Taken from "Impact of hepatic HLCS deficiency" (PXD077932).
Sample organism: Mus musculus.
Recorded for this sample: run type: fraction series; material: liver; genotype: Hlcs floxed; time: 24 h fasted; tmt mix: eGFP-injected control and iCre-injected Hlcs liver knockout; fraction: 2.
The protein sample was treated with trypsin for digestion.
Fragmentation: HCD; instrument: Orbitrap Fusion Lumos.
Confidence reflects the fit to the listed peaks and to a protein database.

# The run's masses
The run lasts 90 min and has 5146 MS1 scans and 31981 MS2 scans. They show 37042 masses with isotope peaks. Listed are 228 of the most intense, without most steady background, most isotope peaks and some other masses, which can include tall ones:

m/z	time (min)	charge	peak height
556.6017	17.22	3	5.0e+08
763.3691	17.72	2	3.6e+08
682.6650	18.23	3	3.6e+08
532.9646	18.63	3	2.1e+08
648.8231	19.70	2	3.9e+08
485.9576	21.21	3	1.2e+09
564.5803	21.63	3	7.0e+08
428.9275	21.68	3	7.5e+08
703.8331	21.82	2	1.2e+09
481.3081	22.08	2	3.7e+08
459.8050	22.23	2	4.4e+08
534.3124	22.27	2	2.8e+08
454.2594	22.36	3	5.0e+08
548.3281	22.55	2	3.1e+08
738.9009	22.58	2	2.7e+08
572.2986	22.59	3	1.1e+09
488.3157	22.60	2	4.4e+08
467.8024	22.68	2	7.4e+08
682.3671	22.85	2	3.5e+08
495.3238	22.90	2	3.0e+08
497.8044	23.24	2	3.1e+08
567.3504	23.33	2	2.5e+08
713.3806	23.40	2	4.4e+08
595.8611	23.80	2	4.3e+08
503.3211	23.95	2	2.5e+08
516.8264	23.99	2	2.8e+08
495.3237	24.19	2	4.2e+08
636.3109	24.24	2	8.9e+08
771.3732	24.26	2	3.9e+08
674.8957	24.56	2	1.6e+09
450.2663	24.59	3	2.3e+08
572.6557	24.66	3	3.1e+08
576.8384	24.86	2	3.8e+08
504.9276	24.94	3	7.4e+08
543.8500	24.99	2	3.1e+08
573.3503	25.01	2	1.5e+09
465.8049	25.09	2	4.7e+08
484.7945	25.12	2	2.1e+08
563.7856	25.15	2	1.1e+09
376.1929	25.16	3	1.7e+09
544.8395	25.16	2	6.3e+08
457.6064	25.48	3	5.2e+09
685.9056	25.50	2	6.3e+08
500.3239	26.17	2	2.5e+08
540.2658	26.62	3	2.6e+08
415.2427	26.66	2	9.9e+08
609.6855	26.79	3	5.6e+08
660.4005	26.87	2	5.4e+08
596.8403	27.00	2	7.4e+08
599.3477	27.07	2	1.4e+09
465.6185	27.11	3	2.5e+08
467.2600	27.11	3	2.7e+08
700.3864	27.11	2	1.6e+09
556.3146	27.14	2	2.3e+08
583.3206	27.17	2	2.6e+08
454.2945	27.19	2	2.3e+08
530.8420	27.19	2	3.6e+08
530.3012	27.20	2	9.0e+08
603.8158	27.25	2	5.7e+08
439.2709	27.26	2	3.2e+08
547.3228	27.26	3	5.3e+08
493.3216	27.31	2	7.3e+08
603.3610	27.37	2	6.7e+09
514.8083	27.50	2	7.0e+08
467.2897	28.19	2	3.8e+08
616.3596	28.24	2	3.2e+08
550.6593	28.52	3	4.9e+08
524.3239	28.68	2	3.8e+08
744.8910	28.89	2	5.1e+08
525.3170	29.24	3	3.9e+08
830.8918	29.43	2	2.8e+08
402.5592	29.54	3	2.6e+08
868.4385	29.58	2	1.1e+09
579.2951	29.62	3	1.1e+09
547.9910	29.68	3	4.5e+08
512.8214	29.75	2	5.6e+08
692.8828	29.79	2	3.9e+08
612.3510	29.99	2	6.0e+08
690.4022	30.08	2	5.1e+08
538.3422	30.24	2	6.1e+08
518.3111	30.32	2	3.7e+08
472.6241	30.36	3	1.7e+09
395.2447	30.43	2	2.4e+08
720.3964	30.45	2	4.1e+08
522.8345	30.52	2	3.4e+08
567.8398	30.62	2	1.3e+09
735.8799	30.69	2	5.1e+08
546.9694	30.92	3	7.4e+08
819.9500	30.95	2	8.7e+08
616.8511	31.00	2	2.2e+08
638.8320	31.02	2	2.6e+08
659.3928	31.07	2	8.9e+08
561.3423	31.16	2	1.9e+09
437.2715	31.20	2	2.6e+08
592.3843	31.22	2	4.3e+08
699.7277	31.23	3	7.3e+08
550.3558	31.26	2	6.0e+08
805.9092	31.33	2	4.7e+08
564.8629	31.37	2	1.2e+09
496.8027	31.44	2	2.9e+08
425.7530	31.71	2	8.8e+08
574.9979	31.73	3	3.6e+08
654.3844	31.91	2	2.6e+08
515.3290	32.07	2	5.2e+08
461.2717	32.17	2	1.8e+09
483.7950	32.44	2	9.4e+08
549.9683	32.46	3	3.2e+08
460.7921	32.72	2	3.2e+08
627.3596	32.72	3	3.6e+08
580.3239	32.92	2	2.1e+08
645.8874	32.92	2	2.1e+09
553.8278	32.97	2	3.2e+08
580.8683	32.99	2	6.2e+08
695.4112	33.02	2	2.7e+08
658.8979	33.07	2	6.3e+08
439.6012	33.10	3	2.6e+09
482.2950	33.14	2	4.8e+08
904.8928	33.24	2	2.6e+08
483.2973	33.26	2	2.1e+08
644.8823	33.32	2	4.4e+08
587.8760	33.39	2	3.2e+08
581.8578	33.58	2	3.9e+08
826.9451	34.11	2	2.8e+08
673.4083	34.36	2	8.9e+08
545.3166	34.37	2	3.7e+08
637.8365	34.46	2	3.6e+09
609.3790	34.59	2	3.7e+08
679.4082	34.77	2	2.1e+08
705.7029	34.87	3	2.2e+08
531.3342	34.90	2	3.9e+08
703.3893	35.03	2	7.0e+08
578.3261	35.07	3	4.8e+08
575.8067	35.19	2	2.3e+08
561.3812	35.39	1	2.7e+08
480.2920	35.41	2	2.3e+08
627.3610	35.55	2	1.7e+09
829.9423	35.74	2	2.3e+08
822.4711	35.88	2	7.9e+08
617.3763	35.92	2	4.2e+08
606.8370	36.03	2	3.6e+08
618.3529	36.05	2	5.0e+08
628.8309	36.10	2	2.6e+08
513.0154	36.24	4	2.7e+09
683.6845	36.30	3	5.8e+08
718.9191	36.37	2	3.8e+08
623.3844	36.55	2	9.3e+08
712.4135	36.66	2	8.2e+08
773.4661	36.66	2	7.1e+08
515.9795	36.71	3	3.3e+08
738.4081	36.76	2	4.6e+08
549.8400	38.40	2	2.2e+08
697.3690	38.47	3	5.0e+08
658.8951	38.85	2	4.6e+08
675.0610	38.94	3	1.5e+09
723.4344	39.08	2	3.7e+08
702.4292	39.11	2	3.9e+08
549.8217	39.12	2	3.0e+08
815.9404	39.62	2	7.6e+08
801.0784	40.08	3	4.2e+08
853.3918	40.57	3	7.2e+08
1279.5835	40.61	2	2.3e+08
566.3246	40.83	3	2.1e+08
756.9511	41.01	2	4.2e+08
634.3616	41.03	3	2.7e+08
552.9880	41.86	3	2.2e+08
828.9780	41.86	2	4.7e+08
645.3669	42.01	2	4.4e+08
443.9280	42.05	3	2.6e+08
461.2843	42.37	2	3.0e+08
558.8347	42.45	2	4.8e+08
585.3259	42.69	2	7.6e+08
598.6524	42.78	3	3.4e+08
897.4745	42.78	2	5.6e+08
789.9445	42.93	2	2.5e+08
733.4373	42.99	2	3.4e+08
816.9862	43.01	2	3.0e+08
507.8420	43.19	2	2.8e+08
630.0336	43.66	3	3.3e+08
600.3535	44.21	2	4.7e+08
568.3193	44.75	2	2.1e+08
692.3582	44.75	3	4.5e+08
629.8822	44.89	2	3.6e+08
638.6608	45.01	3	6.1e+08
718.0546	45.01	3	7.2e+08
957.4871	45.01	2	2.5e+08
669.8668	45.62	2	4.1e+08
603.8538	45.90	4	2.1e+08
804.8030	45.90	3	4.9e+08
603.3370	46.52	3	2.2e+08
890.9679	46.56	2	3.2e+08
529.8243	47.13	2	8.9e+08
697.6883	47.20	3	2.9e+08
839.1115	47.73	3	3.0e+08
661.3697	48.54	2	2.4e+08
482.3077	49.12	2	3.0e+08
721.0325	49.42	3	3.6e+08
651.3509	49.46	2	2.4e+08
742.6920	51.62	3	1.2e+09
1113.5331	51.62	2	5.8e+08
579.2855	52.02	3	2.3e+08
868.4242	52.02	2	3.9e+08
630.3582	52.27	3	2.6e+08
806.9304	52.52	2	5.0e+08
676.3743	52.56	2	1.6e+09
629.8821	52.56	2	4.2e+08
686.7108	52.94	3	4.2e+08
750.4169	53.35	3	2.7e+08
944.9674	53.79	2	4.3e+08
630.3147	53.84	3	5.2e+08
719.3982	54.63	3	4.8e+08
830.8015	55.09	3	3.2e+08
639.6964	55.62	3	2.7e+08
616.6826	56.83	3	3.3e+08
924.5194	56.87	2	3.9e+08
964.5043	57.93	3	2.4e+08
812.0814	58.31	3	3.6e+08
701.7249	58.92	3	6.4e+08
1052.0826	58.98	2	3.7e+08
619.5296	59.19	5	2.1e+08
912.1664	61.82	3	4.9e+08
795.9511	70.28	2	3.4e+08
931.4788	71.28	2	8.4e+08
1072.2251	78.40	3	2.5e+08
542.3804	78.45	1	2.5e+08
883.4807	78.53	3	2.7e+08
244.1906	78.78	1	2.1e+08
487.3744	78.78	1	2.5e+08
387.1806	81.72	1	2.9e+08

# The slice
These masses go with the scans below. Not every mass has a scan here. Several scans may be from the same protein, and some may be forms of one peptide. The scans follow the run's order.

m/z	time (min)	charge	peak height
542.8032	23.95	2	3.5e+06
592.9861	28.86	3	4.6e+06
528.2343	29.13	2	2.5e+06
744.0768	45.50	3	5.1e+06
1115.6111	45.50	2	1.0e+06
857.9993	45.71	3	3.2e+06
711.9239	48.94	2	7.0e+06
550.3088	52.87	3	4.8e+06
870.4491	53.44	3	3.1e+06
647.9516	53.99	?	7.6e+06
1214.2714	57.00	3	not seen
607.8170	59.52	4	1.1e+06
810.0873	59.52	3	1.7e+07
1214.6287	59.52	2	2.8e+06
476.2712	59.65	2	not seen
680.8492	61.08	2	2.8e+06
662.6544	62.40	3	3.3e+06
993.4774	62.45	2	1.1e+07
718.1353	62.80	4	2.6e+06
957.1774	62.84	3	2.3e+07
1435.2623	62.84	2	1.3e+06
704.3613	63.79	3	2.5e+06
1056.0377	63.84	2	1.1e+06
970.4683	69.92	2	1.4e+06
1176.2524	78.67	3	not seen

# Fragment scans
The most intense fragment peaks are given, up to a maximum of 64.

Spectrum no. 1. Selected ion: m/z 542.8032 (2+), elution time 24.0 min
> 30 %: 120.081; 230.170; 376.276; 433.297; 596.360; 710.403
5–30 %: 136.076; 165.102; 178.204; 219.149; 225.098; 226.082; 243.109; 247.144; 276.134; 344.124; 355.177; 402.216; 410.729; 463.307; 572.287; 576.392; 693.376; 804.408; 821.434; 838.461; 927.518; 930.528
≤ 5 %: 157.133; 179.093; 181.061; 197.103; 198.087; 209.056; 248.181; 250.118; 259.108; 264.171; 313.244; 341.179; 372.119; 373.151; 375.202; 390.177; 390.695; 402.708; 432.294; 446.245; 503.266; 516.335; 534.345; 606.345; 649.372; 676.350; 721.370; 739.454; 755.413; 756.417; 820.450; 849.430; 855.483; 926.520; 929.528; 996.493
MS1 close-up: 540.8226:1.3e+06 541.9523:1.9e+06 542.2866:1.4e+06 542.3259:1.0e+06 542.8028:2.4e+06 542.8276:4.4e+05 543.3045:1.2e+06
Fragment matches:
- imm(F), 120.081
- imm(Y), 136.076
- a2, 219.149
- cleaved tag, 230.170
- QN internal, 243.109
- b2, 247.144
- FQ internal, 276.134
- b3, 375.202
- y1, 376.276
- FQN internal, 390.177
- y2, 433.297
- y3, 596.360
- y4-NH3, 693.376
- y4, 710.403
- y5-NH3, 821.434
- y5, 838.461
Hits:
  VFQNYGK[TMT6plex] | 0.98
Source protein: Annexin A1 (Anxa1, P10107)

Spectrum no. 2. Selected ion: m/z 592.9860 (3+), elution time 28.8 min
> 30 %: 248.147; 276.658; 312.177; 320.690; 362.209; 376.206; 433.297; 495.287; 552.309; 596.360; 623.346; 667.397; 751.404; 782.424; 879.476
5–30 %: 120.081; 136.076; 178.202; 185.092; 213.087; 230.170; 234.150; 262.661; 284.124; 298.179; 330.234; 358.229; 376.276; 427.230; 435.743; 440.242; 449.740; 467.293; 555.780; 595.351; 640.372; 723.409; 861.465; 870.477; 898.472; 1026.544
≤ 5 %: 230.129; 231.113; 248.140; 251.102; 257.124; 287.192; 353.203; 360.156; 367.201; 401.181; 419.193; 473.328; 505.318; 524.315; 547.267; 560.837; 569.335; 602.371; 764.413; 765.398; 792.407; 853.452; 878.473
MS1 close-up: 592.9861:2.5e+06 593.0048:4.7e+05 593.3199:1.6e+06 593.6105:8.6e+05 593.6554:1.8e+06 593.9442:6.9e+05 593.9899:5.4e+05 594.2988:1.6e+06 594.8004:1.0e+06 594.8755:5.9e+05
Fragment matches:
- imm(F), 120.081
- imm(Y), 136.076
- PD-CO internal, 185.092
- PD internal, 213.087
- cleaved tag, 230.170
- b3++, 248.147
- GAQ internal, 257.124
- b4++, 276.658
- PDA internal, 284.124
- b1, 287.192
- b5++, 312.177
- a2, 330.234
- b2, 358.229
- FPD internal, 360.156
- b6-H2O++, 367.201
- b6++, 376.206
- y1, 376.276
- y2, 433.297
- y6++, 440.242
- b7++, 449.740
- a3, 467.293
- b3, 495.287
- a4, 524.315
- b9-NH3++, 547.267
- b4, 552.309
- b9++, 555.780
- a5, 595.351
- y3, 596.360
- b5, 623.346
- y4, 667.397
- a6, 723.409
- b6, 751.404
- y5-H2O, 764.413
- y5-NH3, 765.398
- y5, 782.424
- y6-H2O, 861.465
- a7, 870.477
- y6, 879.476
- b7, 898.472
- y7, 1026.544
Hits:
  [TMT6plex]-GAHGAQFPDAYGK[TMT6plex] | 0.99
Source protein: Transmembrane protein 256 (Tmem256, Q5F285)

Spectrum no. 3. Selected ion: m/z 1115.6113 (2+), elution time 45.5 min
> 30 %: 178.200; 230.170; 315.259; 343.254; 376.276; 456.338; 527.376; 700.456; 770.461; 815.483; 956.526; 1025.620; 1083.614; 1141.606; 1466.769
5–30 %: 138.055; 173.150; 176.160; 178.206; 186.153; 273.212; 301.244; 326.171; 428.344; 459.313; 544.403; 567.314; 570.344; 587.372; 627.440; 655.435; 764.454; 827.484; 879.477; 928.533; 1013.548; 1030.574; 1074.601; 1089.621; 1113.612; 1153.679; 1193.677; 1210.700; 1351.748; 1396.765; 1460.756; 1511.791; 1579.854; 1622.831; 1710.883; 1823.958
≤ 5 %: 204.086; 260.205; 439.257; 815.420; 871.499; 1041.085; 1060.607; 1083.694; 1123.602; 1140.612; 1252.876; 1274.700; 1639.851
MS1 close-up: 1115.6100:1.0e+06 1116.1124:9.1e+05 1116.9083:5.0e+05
Fragment matches:
- cleaved tag, 230.170
- a1, 315.259
- PID internal, 326.171
- b1, 343.254
- y1, 376.276
- a2, 428.344
- PIDI internal, 439.257
- b2, 456.338
- y2-CH4SO, 459.313
- b3, 527.376
- PIDIQ internal, 567.314
- y3-CH4SO, 587.372
- a4, 627.440
- b4, 655.435
- y4-CH4SO, 700.456
- y4, 764.454
- b5, 770.461
- y5-CH4SO, 815.483
- b6, 827.484
- y5, 879.477
- a7, 928.533
- b7, 956.526
- b8, 1013.548
- y7-CH4SO, 1025.620
- p-CH4SO++, 1083.614
- y7, 1089.621
- a9, 1113.612
- b9-H2O, 1123.602
- b9, 1141.606
- y8-CH4SO, 1153.679
- y9-CH4SO, 1210.700
- y9, 1274.700
- b11, 1351.748
- y11-CH4SO, 1396.765
- y11, 1460.756
- b12, 1466.769
- y12-CH4SO, 1511.791
- b13, 1579.854
- y13-CH4SO, 1639.851
- y14-CH4SO, 1710.883
Hits:
  [TMT6plex]-ILAQDGEGQPIDIQM[Oxidation]K[TMT6plex] | 0.99
Source protein: Filamin-B (Flnb, Q80X90)

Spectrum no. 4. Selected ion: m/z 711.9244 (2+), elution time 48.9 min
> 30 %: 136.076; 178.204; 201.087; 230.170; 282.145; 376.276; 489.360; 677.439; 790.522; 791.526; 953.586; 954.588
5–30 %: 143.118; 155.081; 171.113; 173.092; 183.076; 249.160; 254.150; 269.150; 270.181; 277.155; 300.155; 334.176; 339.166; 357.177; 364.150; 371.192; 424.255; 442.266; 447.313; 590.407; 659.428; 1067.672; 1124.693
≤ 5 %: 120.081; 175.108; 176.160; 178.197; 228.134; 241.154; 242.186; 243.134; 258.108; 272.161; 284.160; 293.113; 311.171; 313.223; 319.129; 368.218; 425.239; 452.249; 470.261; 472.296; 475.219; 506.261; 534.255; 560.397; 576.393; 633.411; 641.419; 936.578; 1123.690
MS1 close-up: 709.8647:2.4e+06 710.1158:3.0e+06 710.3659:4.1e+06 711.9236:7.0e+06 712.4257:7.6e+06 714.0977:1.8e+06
Fragment matches:
- imm(Y), 136.076
- AV-CO internal, 143.118
- AV internal, 171.113
- a2, 173.092
- b2-H2O, 183.076
- b2, 201.087
- AVG internal, 228.134
- cleaved tag, 230.170
- IY-CO internal, 249.160
- VGI internal, 270.181
- a3, 272.161
- IY internal, 277.155
- b3-H2O, 282.145
- b3, 300.155
- GIY internal, 334.176
- b4-H2O, 339.166
- b4, 357.177
- y1, 376.276
- a5, 442.266
- b5-H2O, 452.249
- b5, 470.261
- y2, 489.360
- y3, 590.407
- y4-H2O, 659.428
- y4, 677.439
- y5, 790.522
- y6, 953.586
- y8, 1123.690
Hits:
  EAVGIYISTLK[TMT6plex] | 0.99
Source protein: Activator of 90 kDa heat shock protein ATPase homolog 1 (Ahsa1, Q8BK64)

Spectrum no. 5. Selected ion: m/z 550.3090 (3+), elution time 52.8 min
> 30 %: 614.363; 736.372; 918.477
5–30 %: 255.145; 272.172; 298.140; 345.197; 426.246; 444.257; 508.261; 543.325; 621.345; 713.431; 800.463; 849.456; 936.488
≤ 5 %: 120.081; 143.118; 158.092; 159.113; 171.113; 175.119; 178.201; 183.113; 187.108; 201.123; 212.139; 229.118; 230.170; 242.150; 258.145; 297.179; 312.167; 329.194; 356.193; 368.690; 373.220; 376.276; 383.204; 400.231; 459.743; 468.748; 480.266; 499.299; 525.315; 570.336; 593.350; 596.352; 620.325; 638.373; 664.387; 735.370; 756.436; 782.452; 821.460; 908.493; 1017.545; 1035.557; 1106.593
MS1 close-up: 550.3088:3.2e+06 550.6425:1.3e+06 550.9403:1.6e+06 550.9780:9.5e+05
Fragment matches:
- VA-CO internal, 143.118
- y1-NH3, 158.092
- SV-CO internal, 159.113
- VA internal, 171.113
- y1, 175.119
- IS-H2O internal, 183.113
- SV internal, 187.108
- IS internal, 201.123
- ID internal, 229.118
- cleaved tag, 230.170
- AVA internal, 242.150
- y2-NH3, 255.145
- SVA internal, 258.145
- y2, 272.172
- b1, 345.197
- y3-NH3, 356.193
- y3, 373.220
- y4-H2O, 426.246
- y4, 444.257
- a2, 480.266
- b2, 508.261
- y5-H2O, 525.315
- y5, 543.325
- a3, 593.350
- y6-H2O, 596.352
- y6, 614.363
- b3, 621.345
- y7, 713.431
- b4, 736.372
- y8-H2O, 782.452
- y8, 800.463
- a5, 821.460
- b5, 849.456
- a6, 908.493
- b6-H2O, 918.477
- b6, 936.488
- b7-H2O, 1017.545
- b7, 1035.557
- b8, 1106.593
Hits:
  [TMT6plex]-DYIDISVAVATPR | 0.99
Source protein: Dihydrolipoyllysine-residue succinyltransferase component of 2-oxoglutarate dehydrogenase complex, mitochondrial (Dlst, Q9D2G2)

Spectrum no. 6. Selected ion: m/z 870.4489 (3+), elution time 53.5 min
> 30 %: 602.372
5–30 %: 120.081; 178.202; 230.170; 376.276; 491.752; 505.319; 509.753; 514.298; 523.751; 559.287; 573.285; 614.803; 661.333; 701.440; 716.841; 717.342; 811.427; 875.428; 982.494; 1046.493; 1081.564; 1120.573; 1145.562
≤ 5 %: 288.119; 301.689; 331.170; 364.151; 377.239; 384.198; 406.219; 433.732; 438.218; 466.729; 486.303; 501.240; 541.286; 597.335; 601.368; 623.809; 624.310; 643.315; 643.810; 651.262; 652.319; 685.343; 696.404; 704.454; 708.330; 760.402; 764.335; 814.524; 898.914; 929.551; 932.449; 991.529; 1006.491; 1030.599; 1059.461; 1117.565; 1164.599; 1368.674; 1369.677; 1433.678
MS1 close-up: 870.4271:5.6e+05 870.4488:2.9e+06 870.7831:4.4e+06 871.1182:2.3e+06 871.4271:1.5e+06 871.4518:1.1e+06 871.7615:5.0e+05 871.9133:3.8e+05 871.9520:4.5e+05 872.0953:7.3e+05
Fragment matches:
- imm(F), 120.081
- cleaved tag, 230.170
- TGE internal, 288.119
- y3++, 301.689
- b3++, 331.170
- FTD internal, 364.151
- y1, 376.276
- b1, 377.239
- b5++, 438.218
- b6++, 466.729
- a2, 486.303
- y2, 505.319
- b2, 514.298
- b7++, 523.751
- b8++, 573.285
- b3-CH4SO, 597.335
- y3, 602.372
- b9-H2O++, 614.803
- b9++, 623.809
- b9++ 13C, 624.310
- b10-NH3++, 643.810
- b10++, 652.319
- b3, 661.333
- b4-CH4SO, 696.404
- y4, 701.440
- b11-NH3++, 708.330
- b11++, 716.841
- b11++ 13C, 717.342
- b4, 760.402
- b5-CH4SO, 811.427
- y5, 814.524
- b5, 875.428
- y6, 929.551
- b6, 932.449
- b7-CH4SO, 982.494
- y7, 1030.599
- b7, 1046.493
- b8-CH4SO, 1081.564
- a8, 1117.565
- b8, 1145.562
- b11-CH4SO, 1368.674
- b11-CH4SO 13C, 1369.677
Hits:
  [TMT6plex]-FHM[Oxidation]VDGNVTGEFTDLVPEK[TMT6plex] | 0.99
Source protein: Activator of 90 kDa heat shock protein ATPase homolog 1 (Ahsa1, Q8BK64)

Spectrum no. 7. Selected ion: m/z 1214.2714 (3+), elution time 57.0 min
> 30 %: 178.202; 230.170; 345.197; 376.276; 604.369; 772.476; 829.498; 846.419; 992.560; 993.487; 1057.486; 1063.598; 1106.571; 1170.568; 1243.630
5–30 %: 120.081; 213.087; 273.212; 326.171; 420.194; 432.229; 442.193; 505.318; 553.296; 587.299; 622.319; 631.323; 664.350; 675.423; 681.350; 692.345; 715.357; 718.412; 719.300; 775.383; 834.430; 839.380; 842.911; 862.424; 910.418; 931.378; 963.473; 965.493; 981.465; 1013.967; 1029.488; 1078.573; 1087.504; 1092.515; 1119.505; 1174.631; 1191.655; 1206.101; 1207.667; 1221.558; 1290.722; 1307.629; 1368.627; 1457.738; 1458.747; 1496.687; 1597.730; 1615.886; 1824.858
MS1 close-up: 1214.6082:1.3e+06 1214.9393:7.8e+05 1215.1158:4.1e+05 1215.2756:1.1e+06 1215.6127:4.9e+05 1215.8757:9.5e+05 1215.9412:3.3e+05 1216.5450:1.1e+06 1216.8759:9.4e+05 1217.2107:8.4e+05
Fragment matches:
- imm(F), 120.081
- PD internal, 213.087
- cleaved tag, 230.170
- PDL internal, 326.171
- b1, 345.197
- y1, 376.276
- b2, 432.229
- PATGD internal, 442.193
- y2, 505.318
- PDLVQ internal, 553.296
- a4, 664.350
- y4, 675.423
- b4, 692.345
- y5, 772.476
- b5-CH4SO, 775.383
- y6, 829.498
- b5, 839.380
- b6-CH4SO, 846.419
- b6, 910.418
- y7, 992.560
- b7-CH4SO, 993.487
- a7, 1029.488
- b7, 1057.486
- y8, 1063.598
- b8-CH4SO, 1106.571
- b18++, 1119.505
- b8, 1170.568
- y9-NH3, 1174.631
- y9, 1191.655
- b9-CH4SO, 1243.630
- y10, 1290.722
- b9, 1307.629
- y13, 1615.886
Hits:
  [TMT6plex]-DSPYM[Oxidation]AFIHPATGDYNPDLVQAYGPGLEK[TMT6plex] | 0.99
Source protein: Filamin-B (Flnb, Q80X90)

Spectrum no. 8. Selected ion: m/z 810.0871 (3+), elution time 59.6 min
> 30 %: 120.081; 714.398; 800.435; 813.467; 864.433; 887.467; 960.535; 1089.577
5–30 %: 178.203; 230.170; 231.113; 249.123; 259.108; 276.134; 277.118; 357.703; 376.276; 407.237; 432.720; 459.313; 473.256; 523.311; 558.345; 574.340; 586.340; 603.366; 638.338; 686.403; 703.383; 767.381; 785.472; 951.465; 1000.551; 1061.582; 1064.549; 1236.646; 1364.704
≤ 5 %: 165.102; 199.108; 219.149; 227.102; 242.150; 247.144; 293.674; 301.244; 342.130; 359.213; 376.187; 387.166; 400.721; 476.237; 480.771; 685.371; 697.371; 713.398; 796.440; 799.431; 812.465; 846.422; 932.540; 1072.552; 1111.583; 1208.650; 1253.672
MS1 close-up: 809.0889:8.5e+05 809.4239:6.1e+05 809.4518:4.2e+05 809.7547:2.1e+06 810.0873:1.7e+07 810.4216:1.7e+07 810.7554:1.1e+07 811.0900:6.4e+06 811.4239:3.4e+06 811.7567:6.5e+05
Fragment matches:
- imm(F), 120.081
- PE-CO internal, 199.108
- VF-CO internal, 219.149
- PE internal, 227.102
- cleaved tag, 230.170
- LQ internal, 242.150
- VF internal, 247.144
- FE-CO internal, 249.123
- FE-H2O internal, 259.108
- FQ internal, 276.134
- FE internal, 277.118
- PED internal, 342.130
- b1, 359.213
- VFE internal, 376.187
- y1, 376.276
- y5-CH4SO++, 400.721
- y5++, 432.720
- y2-CH4SO, 459.313
- b2, 473.256
- y6++, 476.237
- y2, 523.311
- a3, 558.345
- y3-CH4SO, 574.340
- b3, 586.340
- y3, 638.338
- a4, 686.403
- b4-NH3, 697.371
- y4-CH4SO, 703.383
- b4, 714.398
- y4, 767.381
- a5, 785.472
- b5-NH3, 796.440
- y5-CH4SO, 800.435
- b5, 813.467
- y5-H2O, 846.422
- y5, 864.433
- y6-CH4SO, 887.467
- a6, 932.540
- y6, 951.465
- b6, 960.535
- y7-CH4SO, 1000.551
- a7, 1061.582
- y7, 1064.549
- b7-NH3, 1072.552
- b7, 1089.577
- a8, 1208.650
- b8, 1236.646
- b9, 1364.704
Hits:
  [TMT6plex]-ENLQVFEFQLSPEDM[Oxidation]K[TMT6plex] | 0.99
Source protein: a variant or close relative of Aldo-keto reductase family 1 member C13 (Akr1c13, Q8VC28)

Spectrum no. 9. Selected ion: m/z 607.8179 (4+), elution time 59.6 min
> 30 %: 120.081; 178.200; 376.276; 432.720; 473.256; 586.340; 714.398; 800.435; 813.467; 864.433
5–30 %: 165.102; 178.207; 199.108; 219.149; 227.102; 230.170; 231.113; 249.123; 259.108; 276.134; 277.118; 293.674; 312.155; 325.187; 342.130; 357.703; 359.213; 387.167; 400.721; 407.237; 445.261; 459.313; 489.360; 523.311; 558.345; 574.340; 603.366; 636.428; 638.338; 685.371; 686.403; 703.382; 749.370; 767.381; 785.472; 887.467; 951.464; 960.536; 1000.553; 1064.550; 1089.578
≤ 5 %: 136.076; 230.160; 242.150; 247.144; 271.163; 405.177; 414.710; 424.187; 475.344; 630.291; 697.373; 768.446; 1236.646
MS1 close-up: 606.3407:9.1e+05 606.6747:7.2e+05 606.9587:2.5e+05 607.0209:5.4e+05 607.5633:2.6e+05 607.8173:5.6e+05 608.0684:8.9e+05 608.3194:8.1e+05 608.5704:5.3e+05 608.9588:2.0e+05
The same neutral mass as scan 8, in a different charge state and at about the same time. Shared peaks include scan 8's y1, y2, y3, y4, y5, y5++, y6 and y7.
Fragment matches:
- imm(F), 120.081
- PE-CO internal, 199.108
- VF-CO internal, 219.149
- PE internal, 227.102
- cleaved tag, 230.170
- LQ internal, 242.150
- VF internal, 247.144
- FE-CO internal, 249.123
- FE-H2O internal, 259.108
- FQ internal, 276.134
- FE internal, 277.118
- PED internal, 342.130
- b1, 359.213
- y1, 376.276
- EFQ-H2O internal, 387.167
- y5-CH4SO++, 400.721
- EFQ internal, 405.177
- FEF internal, 424.187
- y5++, 432.720
- a2, 445.261
- y2-CH4SO, 459.313
- b2, 473.256
- y2, 523.311
- a3, 558.345
- y3-CH4SO, 574.340
- b3, 586.340
- y3, 638.338
- a4, 686.403
- b4-NH3, 697.373
- y4-CH4SO, 703.382
- b4, 714.398
- y4-H2O, 749.370
- y4, 767.381
- a5, 785.472
- y5-CH4SO, 800.435
- b5, 813.467
- y5, 864.433
- y6-CH4SO, 887.467
- y6, 951.464
- b6, 960.536
- y7-CH4SO, 1000.553
- y7, 1064.550
- b7, 1089.578
- b8, 1236.646
Hits:
  [TMT6plex]-ENLQVFEFQLSPEDM[Oxidation]K[TMT6plex] | 0.99
Source protein: a variant or close relative of Aldo-keto reductase family 1 member C13 (Akr1c13, Q8VC28)

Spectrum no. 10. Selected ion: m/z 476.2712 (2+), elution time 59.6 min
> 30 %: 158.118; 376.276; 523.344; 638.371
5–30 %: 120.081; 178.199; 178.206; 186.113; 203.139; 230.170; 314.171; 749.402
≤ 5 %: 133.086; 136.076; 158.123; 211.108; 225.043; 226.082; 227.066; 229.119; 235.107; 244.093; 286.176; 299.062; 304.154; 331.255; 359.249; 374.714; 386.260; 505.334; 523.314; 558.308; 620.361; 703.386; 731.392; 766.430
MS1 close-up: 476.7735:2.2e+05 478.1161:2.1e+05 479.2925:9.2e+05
Fragment matches: no assignments
Hits: unidentified

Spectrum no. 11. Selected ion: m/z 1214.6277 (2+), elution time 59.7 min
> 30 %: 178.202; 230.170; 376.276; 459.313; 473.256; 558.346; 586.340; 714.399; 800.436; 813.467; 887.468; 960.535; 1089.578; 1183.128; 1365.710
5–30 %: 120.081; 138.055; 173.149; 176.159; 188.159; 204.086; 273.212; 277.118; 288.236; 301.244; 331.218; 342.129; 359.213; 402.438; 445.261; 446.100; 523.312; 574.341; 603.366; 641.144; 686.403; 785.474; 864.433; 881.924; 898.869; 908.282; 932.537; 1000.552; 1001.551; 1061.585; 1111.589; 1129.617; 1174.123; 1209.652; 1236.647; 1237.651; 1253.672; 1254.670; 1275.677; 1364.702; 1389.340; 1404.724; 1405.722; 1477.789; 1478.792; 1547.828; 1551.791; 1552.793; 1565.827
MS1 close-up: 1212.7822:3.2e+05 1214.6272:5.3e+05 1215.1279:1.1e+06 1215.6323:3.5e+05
The same neutral mass as scan 8, in a different charge state and at about the same time. The peaks in common include that scan's b5, b6, b7, b8, b9, y1, y2 and y5.
Fragment matches:
- imm(F), 120.081
- cleaved tag, 230.170
- FE internal, 277.118
- a1, 331.218
- PED internal, 342.129
- b1, 359.213
- y1, 376.276
- a2, 445.261
- y2-CH4SO, 459.313
- b2, 473.256
- y2, 523.312
- a3, 558.346
- y3-CH4SO, 574.341
- b3, 586.340
- a4, 686.403
- b4, 714.399
- a5, 785.474
- y5-CH4SO, 800.436
- b5, 813.467
- y5, 864.433
- y6-CH4SO, 887.468
- a6, 932.537
- b6, 960.535
- y7-CH4SO, 1000.552
- y7-CH4SO 13C, 1001.551
- a7, 1061.585
- b7, 1089.578
- b8, 1236.647
- b8 13C, 1237.651
- y9-CH4SO, 1275.677
- b9, 1364.702
- b9 13C, 1365.710
- y10-CH4SO, 1404.724
- y10-CH4SO 13C, 1405.722
- b10, 1477.789
- b10 13C, 1478.792
- y11-CH4SO, 1551.791
Hits:
  [TMT6plex]-ENLQVFEFQLSPEDM[Oxidation]K[TMT6plex] | 0.99
Source protein: a variant or close relative of Aldo-keto reductase family 1 member C13 (Akr1c13, Q8VC28)

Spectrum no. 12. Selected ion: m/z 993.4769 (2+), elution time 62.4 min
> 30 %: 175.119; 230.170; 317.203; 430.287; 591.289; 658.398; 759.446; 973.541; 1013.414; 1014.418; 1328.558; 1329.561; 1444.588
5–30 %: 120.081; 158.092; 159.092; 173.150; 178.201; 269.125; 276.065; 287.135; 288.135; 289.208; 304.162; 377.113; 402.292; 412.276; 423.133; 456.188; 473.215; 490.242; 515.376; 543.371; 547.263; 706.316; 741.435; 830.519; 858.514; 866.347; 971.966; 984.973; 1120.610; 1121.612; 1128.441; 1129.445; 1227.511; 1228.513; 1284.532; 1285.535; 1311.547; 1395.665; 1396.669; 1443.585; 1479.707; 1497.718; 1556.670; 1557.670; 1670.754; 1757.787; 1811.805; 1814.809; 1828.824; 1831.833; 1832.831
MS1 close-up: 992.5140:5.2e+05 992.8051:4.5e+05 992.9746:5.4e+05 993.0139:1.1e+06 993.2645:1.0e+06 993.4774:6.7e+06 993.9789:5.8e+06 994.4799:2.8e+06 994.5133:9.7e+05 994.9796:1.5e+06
Fragment matches:
- imm(F), 120.081
- y1-NH3, 158.092
- imm(W), 159.092
- y1, 175.119
- cleaved tag, 230.170
- C[Carbamidomethyl]D internal, 276.065
- y2-NH3, 287.135
- TW internal, 288.135
- a1, 289.208
- y2, 304.162
- b1, 317.203
- C[Carbamidomethyl]DT internal, 377.113
- a2, 402.292
- b2-H2O, 412.276
- DFC[Carbamidomethyl] internal, 423.133
- b2, 430.287
- y3-NH3, 473.215
- y3, 490.242
- a3, 515.376
- b3, 543.371
- y4, 591.289
- b4, 658.398
- y5, 706.316
- b5-H2O, 741.435
- b5, 759.446
- a6, 830.519
- b6, 858.514
- y6, 866.347
- b7, 973.541
- p-NH3++, 984.973
- y7, 1013.414
- y7 13C, 1014.418
- b8, 1120.610
- b8 13C, 1121.612
- y8, 1128.441
- y8 13C, 1129.445
- y9, 1227.511
- y10, 1328.558
- b10, 1395.665
- y11, 1443.585
- y12, 1556.670
Hits:
  [TMT6plex]-SLLDTVDFC[Carbamidomethyl]DTWER | 0.99
Source protein: Aldo-keto reductase family 1 member C13 (Akr1c13, Q8VC28)

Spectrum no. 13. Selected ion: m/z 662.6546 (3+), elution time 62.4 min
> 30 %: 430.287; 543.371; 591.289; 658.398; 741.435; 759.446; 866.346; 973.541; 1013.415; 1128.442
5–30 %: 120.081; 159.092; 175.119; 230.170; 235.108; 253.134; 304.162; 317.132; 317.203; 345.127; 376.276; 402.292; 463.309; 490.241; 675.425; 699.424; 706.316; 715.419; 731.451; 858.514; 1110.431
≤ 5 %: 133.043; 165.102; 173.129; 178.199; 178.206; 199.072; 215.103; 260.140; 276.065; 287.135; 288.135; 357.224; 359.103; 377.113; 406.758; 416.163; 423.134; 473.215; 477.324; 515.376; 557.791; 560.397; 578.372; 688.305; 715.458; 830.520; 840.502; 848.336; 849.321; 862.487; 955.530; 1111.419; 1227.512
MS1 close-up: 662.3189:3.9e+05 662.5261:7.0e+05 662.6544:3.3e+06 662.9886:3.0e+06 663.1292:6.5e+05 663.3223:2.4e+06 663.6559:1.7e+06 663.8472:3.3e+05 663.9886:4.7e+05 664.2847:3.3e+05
Same neutral mass as scan 12, at another charge and at about the same time. The peaks in common include that scan's y2, y3, y4, y5, y6, y7, y8 and y9.
Fragment matches:
- imm(F), 120.081
- imm(C(cam)), 133.043
- imm(W), 159.092
- y1, 175.119
- VD internal, 215.103
- cleaved tag, 230.170
- TW-CO internal, 260.140
- C[Carbamidomethyl]D internal, 276.065
- y2-NH3, 287.135
- TW internal, 288.135
- y2, 304.162
- b1, 317.203
- C[Carbamidomethyl]DT-H2O internal, 359.103
- C[Carbamidomethyl]DT internal, 377.113
- a2, 402.292
- DFC[Carbamidomethyl] internal, 423.134
- b2, 430.287
- y3-NH3, 473.215
- y3, 490.241
- a3, 515.376
- b3, 543.371
- y4, 591.289
- b4, 658.398
- y5-H2O, 688.305
- y5, 706.316
- a5, 731.451
- b5-H2O, 741.435
- b5, 759.446
- a6, 830.520
- b6-H2O, 840.502
- y6-H2O, 848.336
- y6-NH3, 849.321
- b6, 858.514
- y6, 866.346
- b7-H2O, 955.530
- b7, 973.541
- y7, 1013.415
- y8-H2O, 1110.431
- y8-NH3, 1111.419
- y8, 1128.442
- y9, 1227.512
Hits:
  [TMT6plex]-SLLDTVDFC[Carbamidomethyl]DTWER | 0.99
Source protein: Aldo-keto reductase family 1 member C13 (Akr1c13, Q8VC28)

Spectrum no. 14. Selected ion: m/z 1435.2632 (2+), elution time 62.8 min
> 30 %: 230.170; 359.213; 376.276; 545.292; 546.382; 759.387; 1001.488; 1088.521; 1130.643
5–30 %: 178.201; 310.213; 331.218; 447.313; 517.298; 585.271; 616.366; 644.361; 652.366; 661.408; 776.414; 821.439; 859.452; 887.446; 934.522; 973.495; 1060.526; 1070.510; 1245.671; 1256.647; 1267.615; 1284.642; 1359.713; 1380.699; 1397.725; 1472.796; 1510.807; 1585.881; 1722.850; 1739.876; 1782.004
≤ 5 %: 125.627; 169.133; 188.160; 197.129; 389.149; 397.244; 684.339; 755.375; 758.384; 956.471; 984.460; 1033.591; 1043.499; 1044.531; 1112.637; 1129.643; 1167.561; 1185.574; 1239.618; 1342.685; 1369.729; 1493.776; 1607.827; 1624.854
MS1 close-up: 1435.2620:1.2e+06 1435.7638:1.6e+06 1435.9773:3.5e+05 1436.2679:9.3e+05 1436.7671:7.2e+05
Fragment matches:
- PV-CO internal, 169.133
- PV internal, 197.129
- cleaved tag, 230.170
- PVL internal, 310.213
- a1, 331.218
- b1, 359.213
- y1, 376.276
- LC[Carbamidomethyl]D internal, 389.149
- SPVL internal, 397.244
- y2, 447.313
- a2, 517.298
- b2, 545.292
- y3, 546.382
- PVLC[Carbamidomethyl]D internal, 585.271
- a3, 616.366
- b3, 644.361
- PVLLND internal, 652.366
- y4, 661.408
- PVLC[Carbamidomethyl]DV internal, 684.339
- b4, 759.387
- y5, 821.439
- a5, 859.452
- b5, 887.446
- y6, 934.522
- a6, 973.495
- b6-NH3, 984.460
- b6, 1001.488
- y7, 1033.591
- a7, 1060.526
- b7-H2O, 1070.510
- b7, 1088.521
- y8-H2O, 1112.637
- y8, 1130.643
- b8-H2O, 1167.561
- b8, 1185.574
- y9, 1245.671
- a9, 1256.647
- b9-NH3, 1267.615
- b9, 1284.642
- y10-NH3, 1342.685
- y10, 1359.713
- a10, 1369.729
- b10-NH3, 1380.699
- b10, 1397.725
- y11, 1472.796
- b11-NH3, 1493.776
- b11, 1510.807
- y12, 1585.881
- b12-NH3, 1607.827
- b12, 1624.854
- b13-NH3, 1722.850
- b13, 1739.876
- y14, 1782.004
Hits:
  [TMT6plex]-EWVDQNSPVLLNDPVLC[Carbamidomethyl]DVAK[TMT6plex] | 0.99
Source protein: Aldo-keto reductase family 1 member C13 (Akr1c13, Q8VC28)

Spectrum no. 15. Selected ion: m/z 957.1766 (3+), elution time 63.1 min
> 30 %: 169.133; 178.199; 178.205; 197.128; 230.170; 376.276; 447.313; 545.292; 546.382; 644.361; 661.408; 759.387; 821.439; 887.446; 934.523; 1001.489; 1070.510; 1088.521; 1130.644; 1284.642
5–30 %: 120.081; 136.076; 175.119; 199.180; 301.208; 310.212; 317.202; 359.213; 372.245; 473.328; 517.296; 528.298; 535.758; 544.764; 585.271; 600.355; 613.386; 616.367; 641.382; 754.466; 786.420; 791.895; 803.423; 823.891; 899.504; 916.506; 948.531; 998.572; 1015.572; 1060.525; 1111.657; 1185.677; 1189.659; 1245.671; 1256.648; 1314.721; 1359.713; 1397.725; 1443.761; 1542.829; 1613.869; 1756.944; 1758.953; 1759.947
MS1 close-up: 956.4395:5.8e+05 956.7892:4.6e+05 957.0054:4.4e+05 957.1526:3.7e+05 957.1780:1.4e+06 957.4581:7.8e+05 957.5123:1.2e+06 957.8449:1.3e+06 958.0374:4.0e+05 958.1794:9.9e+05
Same neutral mass as scan 14, in a different charge state and at about the same time. The peaks in common include scan 14's y2, y3, y4, y5, y6, y8, y9 and y10.
Fragment matches:
- PV-CO internal, 169.133
- PV internal, 197.128
- cleaved tag, 230.170
- PVL internal, 310.212
- b1, 359.213
- y1, 376.276
- y2, 447.313
- y7++, 517.296
- b2, 545.292
- y3, 546.382
- PVLC[Carbamidomethyl]D internal, 585.271
- a3, 616.367
- b3, 644.361
- y4, 661.408
- b4, 759.387
- y5-H2O, 803.423
- y5, 821.439
- b5, 887.446
- y6-H2O, 916.506
- y6, 934.523
- b6, 1001.489
- y7-H2O, 1015.572
- a7, 1060.525
- b7-H2O, 1070.510
- b7, 1088.521
- y8, 1130.644
- y9, 1245.671
- a9, 1256.648
- b9, 1284.642
- y10, 1359.713
- b10, 1397.725
Hits:
  [TMT6plex]-EWVDQNSPVLLNDPVLC[Carbamidomethyl]DVAK[TMT6plex] | 0.99
Source protein: Aldo-keto reductase family 1 member C13 (Akr1c13, Q8VC28)

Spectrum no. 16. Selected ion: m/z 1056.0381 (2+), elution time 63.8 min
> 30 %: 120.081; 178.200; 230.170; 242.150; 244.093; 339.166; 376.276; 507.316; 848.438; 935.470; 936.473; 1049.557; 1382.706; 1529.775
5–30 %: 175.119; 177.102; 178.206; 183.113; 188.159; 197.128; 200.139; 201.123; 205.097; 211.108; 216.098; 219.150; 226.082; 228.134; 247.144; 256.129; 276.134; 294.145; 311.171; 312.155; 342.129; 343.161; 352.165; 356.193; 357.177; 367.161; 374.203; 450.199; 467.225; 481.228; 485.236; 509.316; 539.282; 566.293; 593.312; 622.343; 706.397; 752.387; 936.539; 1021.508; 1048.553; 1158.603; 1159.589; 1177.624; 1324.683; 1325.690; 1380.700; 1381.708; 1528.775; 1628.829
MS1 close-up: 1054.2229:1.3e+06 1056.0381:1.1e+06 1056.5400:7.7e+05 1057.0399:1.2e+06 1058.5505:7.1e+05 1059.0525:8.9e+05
Fragment matches:
- imm(F), 120.081
- FG-CO internal, 177.102
- LS-H2O internal, 183.113
- NL-CO internal, 200.139
- LS internal, 201.123
- FG internal, 205.097
- a2, 216.098
- VF-CO internal, 219.150
- b2-H2O, 226.082
- NL internal, 228.134
- cleaved tag, 230.170
- LQ internal, 242.150
- b2, 244.093
- VF internal, 247.144
- FQ internal, 276.134
- b3-H2O, 339.166
- PED internal, 342.129
- FGF internal, 352.165
- NLQ internal, 356.193
- b3, 357.177
- y1, 376.276
- b4-H2O, 467.225
- b4, 485.236
- y2, 507.316
- b5-H2O, 566.293
- y3, 622.343
- y5, 848.438
- b8, 935.470
- y7, 1048.553
- b10-H2O, 1158.603
- y10, 1380.700
Hits:
  ENLQVFGFQLSPEDMK[TMT6plex] | 0.99
Source protein: Aldo-keto reductase family 1 member C13 (Akr1c13, Q8VC28)

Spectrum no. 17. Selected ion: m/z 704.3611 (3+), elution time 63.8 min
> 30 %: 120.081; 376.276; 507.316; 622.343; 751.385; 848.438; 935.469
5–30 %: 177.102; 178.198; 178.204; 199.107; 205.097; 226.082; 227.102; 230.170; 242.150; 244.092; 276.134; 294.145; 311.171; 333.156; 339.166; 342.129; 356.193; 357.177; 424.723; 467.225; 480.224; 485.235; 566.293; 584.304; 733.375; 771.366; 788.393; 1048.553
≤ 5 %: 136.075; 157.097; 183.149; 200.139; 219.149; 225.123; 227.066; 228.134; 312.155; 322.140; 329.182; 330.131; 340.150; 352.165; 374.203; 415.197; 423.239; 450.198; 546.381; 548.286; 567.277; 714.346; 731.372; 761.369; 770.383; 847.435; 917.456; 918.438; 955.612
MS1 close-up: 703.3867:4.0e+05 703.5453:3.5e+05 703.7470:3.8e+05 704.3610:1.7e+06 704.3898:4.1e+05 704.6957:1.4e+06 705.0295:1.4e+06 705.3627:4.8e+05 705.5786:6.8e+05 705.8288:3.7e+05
The same neutral mass as scan 16, in a different charge state and at about the same time. The peaks in common include that scan's b3, b4, b8, y1, y2, y3, y5 and y7.
Fragment matches:
- imm(F), 120.081
- FG-CO internal, 177.102
- PE-CO internal, 199.107
- NL-CO internal, 200.139
- FG internal, 205.097
- b2-H2O, 226.082
- b2-NH3, 227.066
- PE internal, 227.102
- NL internal, 228.134
- cleaved tag, 230.170
- LQ internal, 242.150
- b2, 244.092
- FQ internal, 276.134
- a3, 329.182
- GFQ internal, 333.156
- b3-H2O, 339.166
- b3-NH3, 340.150
- PED internal, 342.129
- FGF internal, 352.165
- NLQ internal, 356.193
- b3, 357.177
- y1, 376.276
- y5++, 424.723
- b4-H2O, 467.225
- FGFQ internal, 480.224
- b4, 485.235
- y2, 507.316
- b5-H2O, 566.293
- b5-NH3, 567.277
- b5, 584.304
- y3, 622.343
- b6-NH3, 714.346
- b6, 731.372
- y4-H2O, 733.375
- y4, 751.385
- b7-H2O, 770.383
- b7-NH3, 771.366
- b7, 788.393
- y5, 848.438
- b8-H2O, 917.456
- b8-NH3, 918.438
- b8, 935.469
- y7, 1048.553
Hits:
  ENLQVFGFQLSPEDMK[TMT6plex] | 0.99
Source protein: Aldo-keto reductase family 1 member C13 (Akr1c13, Q8VC28)

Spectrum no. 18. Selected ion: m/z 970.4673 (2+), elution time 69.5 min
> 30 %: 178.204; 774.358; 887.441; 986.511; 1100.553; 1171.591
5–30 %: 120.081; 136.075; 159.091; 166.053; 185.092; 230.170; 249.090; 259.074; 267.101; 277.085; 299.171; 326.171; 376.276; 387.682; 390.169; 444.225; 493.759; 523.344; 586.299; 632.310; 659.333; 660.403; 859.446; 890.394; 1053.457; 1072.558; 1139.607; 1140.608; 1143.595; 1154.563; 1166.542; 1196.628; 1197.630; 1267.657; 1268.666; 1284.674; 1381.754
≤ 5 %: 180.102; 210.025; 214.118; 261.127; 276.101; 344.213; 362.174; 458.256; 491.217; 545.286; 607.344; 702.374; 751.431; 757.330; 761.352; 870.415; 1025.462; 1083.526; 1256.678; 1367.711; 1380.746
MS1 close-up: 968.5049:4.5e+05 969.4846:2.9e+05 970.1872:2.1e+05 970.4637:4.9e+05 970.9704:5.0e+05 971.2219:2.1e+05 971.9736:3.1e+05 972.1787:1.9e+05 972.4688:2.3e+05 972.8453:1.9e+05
Fragment matches:
- y1, 166.053
- VN internal, 214.118
- cleaved tag, 230.170
- y2-H2O, 249.090
- M[Oxidation]E-H2O internal, 259.074
- IM[Oxidation] internal, 261.127
- y2, 267.101
- M[Oxidation]E internal, 277.085
- NAI internal, 299.171
- b1, 344.213
- y3-H2O, 362.174
- IM[Oxidation]E internal, 390.169
- b2, 458.256
- y4-H2O, 491.217
- b3, 545.286
- b4, 659.333
- b5-NH3, 757.330
- b5, 774.358
- a6, 859.446
- b6-NH3, 870.415
- b6, 887.441
- b7, 986.511
- a8, 1072.558
- b8-NH3, 1083.526
- b8, 1100.553
- a9, 1143.595
- b9-NH3, 1154.563
- b9, 1171.591
- a10, 1256.678
- b10-NH3, 1267.657
- b10-NH3 13C, 1268.666
- b10, 1284.674
- b11-CH4SO, 1367.711
Hits:
  [TMT6plex]-NNSNDIVNAIM[Oxidation]ELTM[Oxidation] | 0.99
Source protein: Nascent polypeptide-associated complex subunit alpha (Naca, Q60817)

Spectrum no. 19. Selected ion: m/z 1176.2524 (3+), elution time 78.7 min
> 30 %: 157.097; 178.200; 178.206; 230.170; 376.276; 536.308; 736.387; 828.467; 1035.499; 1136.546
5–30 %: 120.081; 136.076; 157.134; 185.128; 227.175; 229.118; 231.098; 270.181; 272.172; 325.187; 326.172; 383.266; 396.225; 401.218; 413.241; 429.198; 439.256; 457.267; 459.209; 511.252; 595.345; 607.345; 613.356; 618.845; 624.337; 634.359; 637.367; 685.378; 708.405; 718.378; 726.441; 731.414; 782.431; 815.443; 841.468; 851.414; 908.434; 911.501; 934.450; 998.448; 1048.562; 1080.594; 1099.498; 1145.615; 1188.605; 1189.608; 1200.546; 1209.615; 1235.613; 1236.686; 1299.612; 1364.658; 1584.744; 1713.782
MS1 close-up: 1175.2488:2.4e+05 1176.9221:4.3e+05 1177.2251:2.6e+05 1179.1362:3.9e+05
Fragment matches:
- imm(Y), 136.076
- a2, 157.134
- b2, 185.128
- cleaved tag, 230.170
- y1, 376.276
- b4, 413.241
- y3, 634.359
- y4, 731.414
- y5, 828.467
- y6-CH4SO, 911.501
- y7-CH4SO, 1048.562
- y8-CH4SO, 1145.615
- y8, 1209.615
Hits:
  AIIDMYTEGVADLEIMILYYPHM[Oxidation]PPEEK[TMT6plex] | 0.70
  AIIDM[Oxidation]YTEGVADLEIMILYYPHMPPEEK[TMT6plex] | 0.15
Same sequence; the site is what is uncertain.
Source protein: Glutathione S-transferase A3 (Gsta3, P30115)

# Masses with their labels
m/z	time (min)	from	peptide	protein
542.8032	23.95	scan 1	VFQNYGK[TMT6plex]	Anxa1
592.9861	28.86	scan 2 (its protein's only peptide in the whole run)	[TMT6plex]-GAHGAQFPDAYGK[TMT6plex]	Tmem256 (rests on one peptide)
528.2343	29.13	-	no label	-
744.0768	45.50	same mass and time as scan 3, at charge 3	[TMT6plex]-ILAQDGEGQPIDIQM[Oxidation]K[TMT6plex]	Flnb
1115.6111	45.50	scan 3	[TMT6plex]-ILAQDGEGQPIDIQM[Oxidation]K[TMT6plex]	Flnb
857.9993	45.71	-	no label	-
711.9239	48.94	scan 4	EAVGIYISTLK[TMT6plex]	Ahsa1
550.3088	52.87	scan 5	[TMT6plex]-DYIDISVAVATPR	Dlst
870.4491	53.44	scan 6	[TMT6plex]-FHM[Oxidation]VDGNVTGEFTDLVPEK[TMT6plex]	Ahsa1
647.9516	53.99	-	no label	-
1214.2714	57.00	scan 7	[TMT6plex]-DSPYM[Oxidation]AFIHPATGDYNPDLVQAYGPGLEK[TMT6plex]	Flnb
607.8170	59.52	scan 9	[TMT6plex]-ENLQVFEFQLSPEDM[Oxidation]K[TMT6plex]	a variant or close relative of Akr1c13
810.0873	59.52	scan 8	[TMT6plex]-ENLQVFEFQLSPEDM[Oxidation]K[TMT6plex]	a variant or close relative of Akr1c13
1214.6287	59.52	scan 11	[TMT6plex]-ENLQVFEFQLSPEDM[Oxidation]K[TMT6plex]	a variant or close relative of Akr1c13
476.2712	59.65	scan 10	no label	-
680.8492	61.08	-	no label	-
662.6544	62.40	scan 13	[TMT6plex]-SLLDTVDFC[Carbamidomethyl]DTWER	Akr1c13
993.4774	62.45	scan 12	[TMT6plex]-SLLDTVDFC[Carbamidomethyl]DTWER	Akr1c13
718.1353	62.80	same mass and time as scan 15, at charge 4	[TMT6plex]-EWVDQNSPVLLNDPVLC[Carbamidomethyl]DVAK[TMT6plex]	Akr1c13
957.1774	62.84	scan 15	[TMT6plex]-EWVDQNSPVLLNDPVLC[Carbamidomethyl]DVAK[TMT6plex]	Akr1c13
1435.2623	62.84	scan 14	[TMT6plex]-EWVDQNSPVLLNDPVLC[Carbamidomethyl]DVAK[TMT6plex]	Akr1c13
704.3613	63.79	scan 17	ENLQVFGFQLSPEDMK[TMT6plex]	Akr1c13
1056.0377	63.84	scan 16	ENLQVFGFQLSPEDMK[TMT6plex]	Akr1c13
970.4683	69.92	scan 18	[TMT6plex]-NNSNDIVNAIM[Oxidation]ELTM[Oxidation]	Naca
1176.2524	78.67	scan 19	AIIDMYTEGVADLEIMILYYPHM[Oxidation]PPEEK[TMT6plex] (site uncertain)	Gsta3

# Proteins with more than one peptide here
- Scans 3 and 7: 2 peptides of Filamin-B (Flnb, Q80X90). These scans cover residues 629-657 and 682-697 of its 2602 residues.
- Scans 4 and 6: 2 peptides of Activator of 90 kDa heat shock protein ATPase homolog 1 (Ahsa1, Q8BK64). These scans cover residues 146-156 and 250-268 of its 338 residues.
- Scans 8, 9, 11, 12, 13, 14, 15, 16 and 17: 4 peptides of Aldo-keto reductase family 1 member C13 (Akr1c13, Q8VC28) or of its close relatives.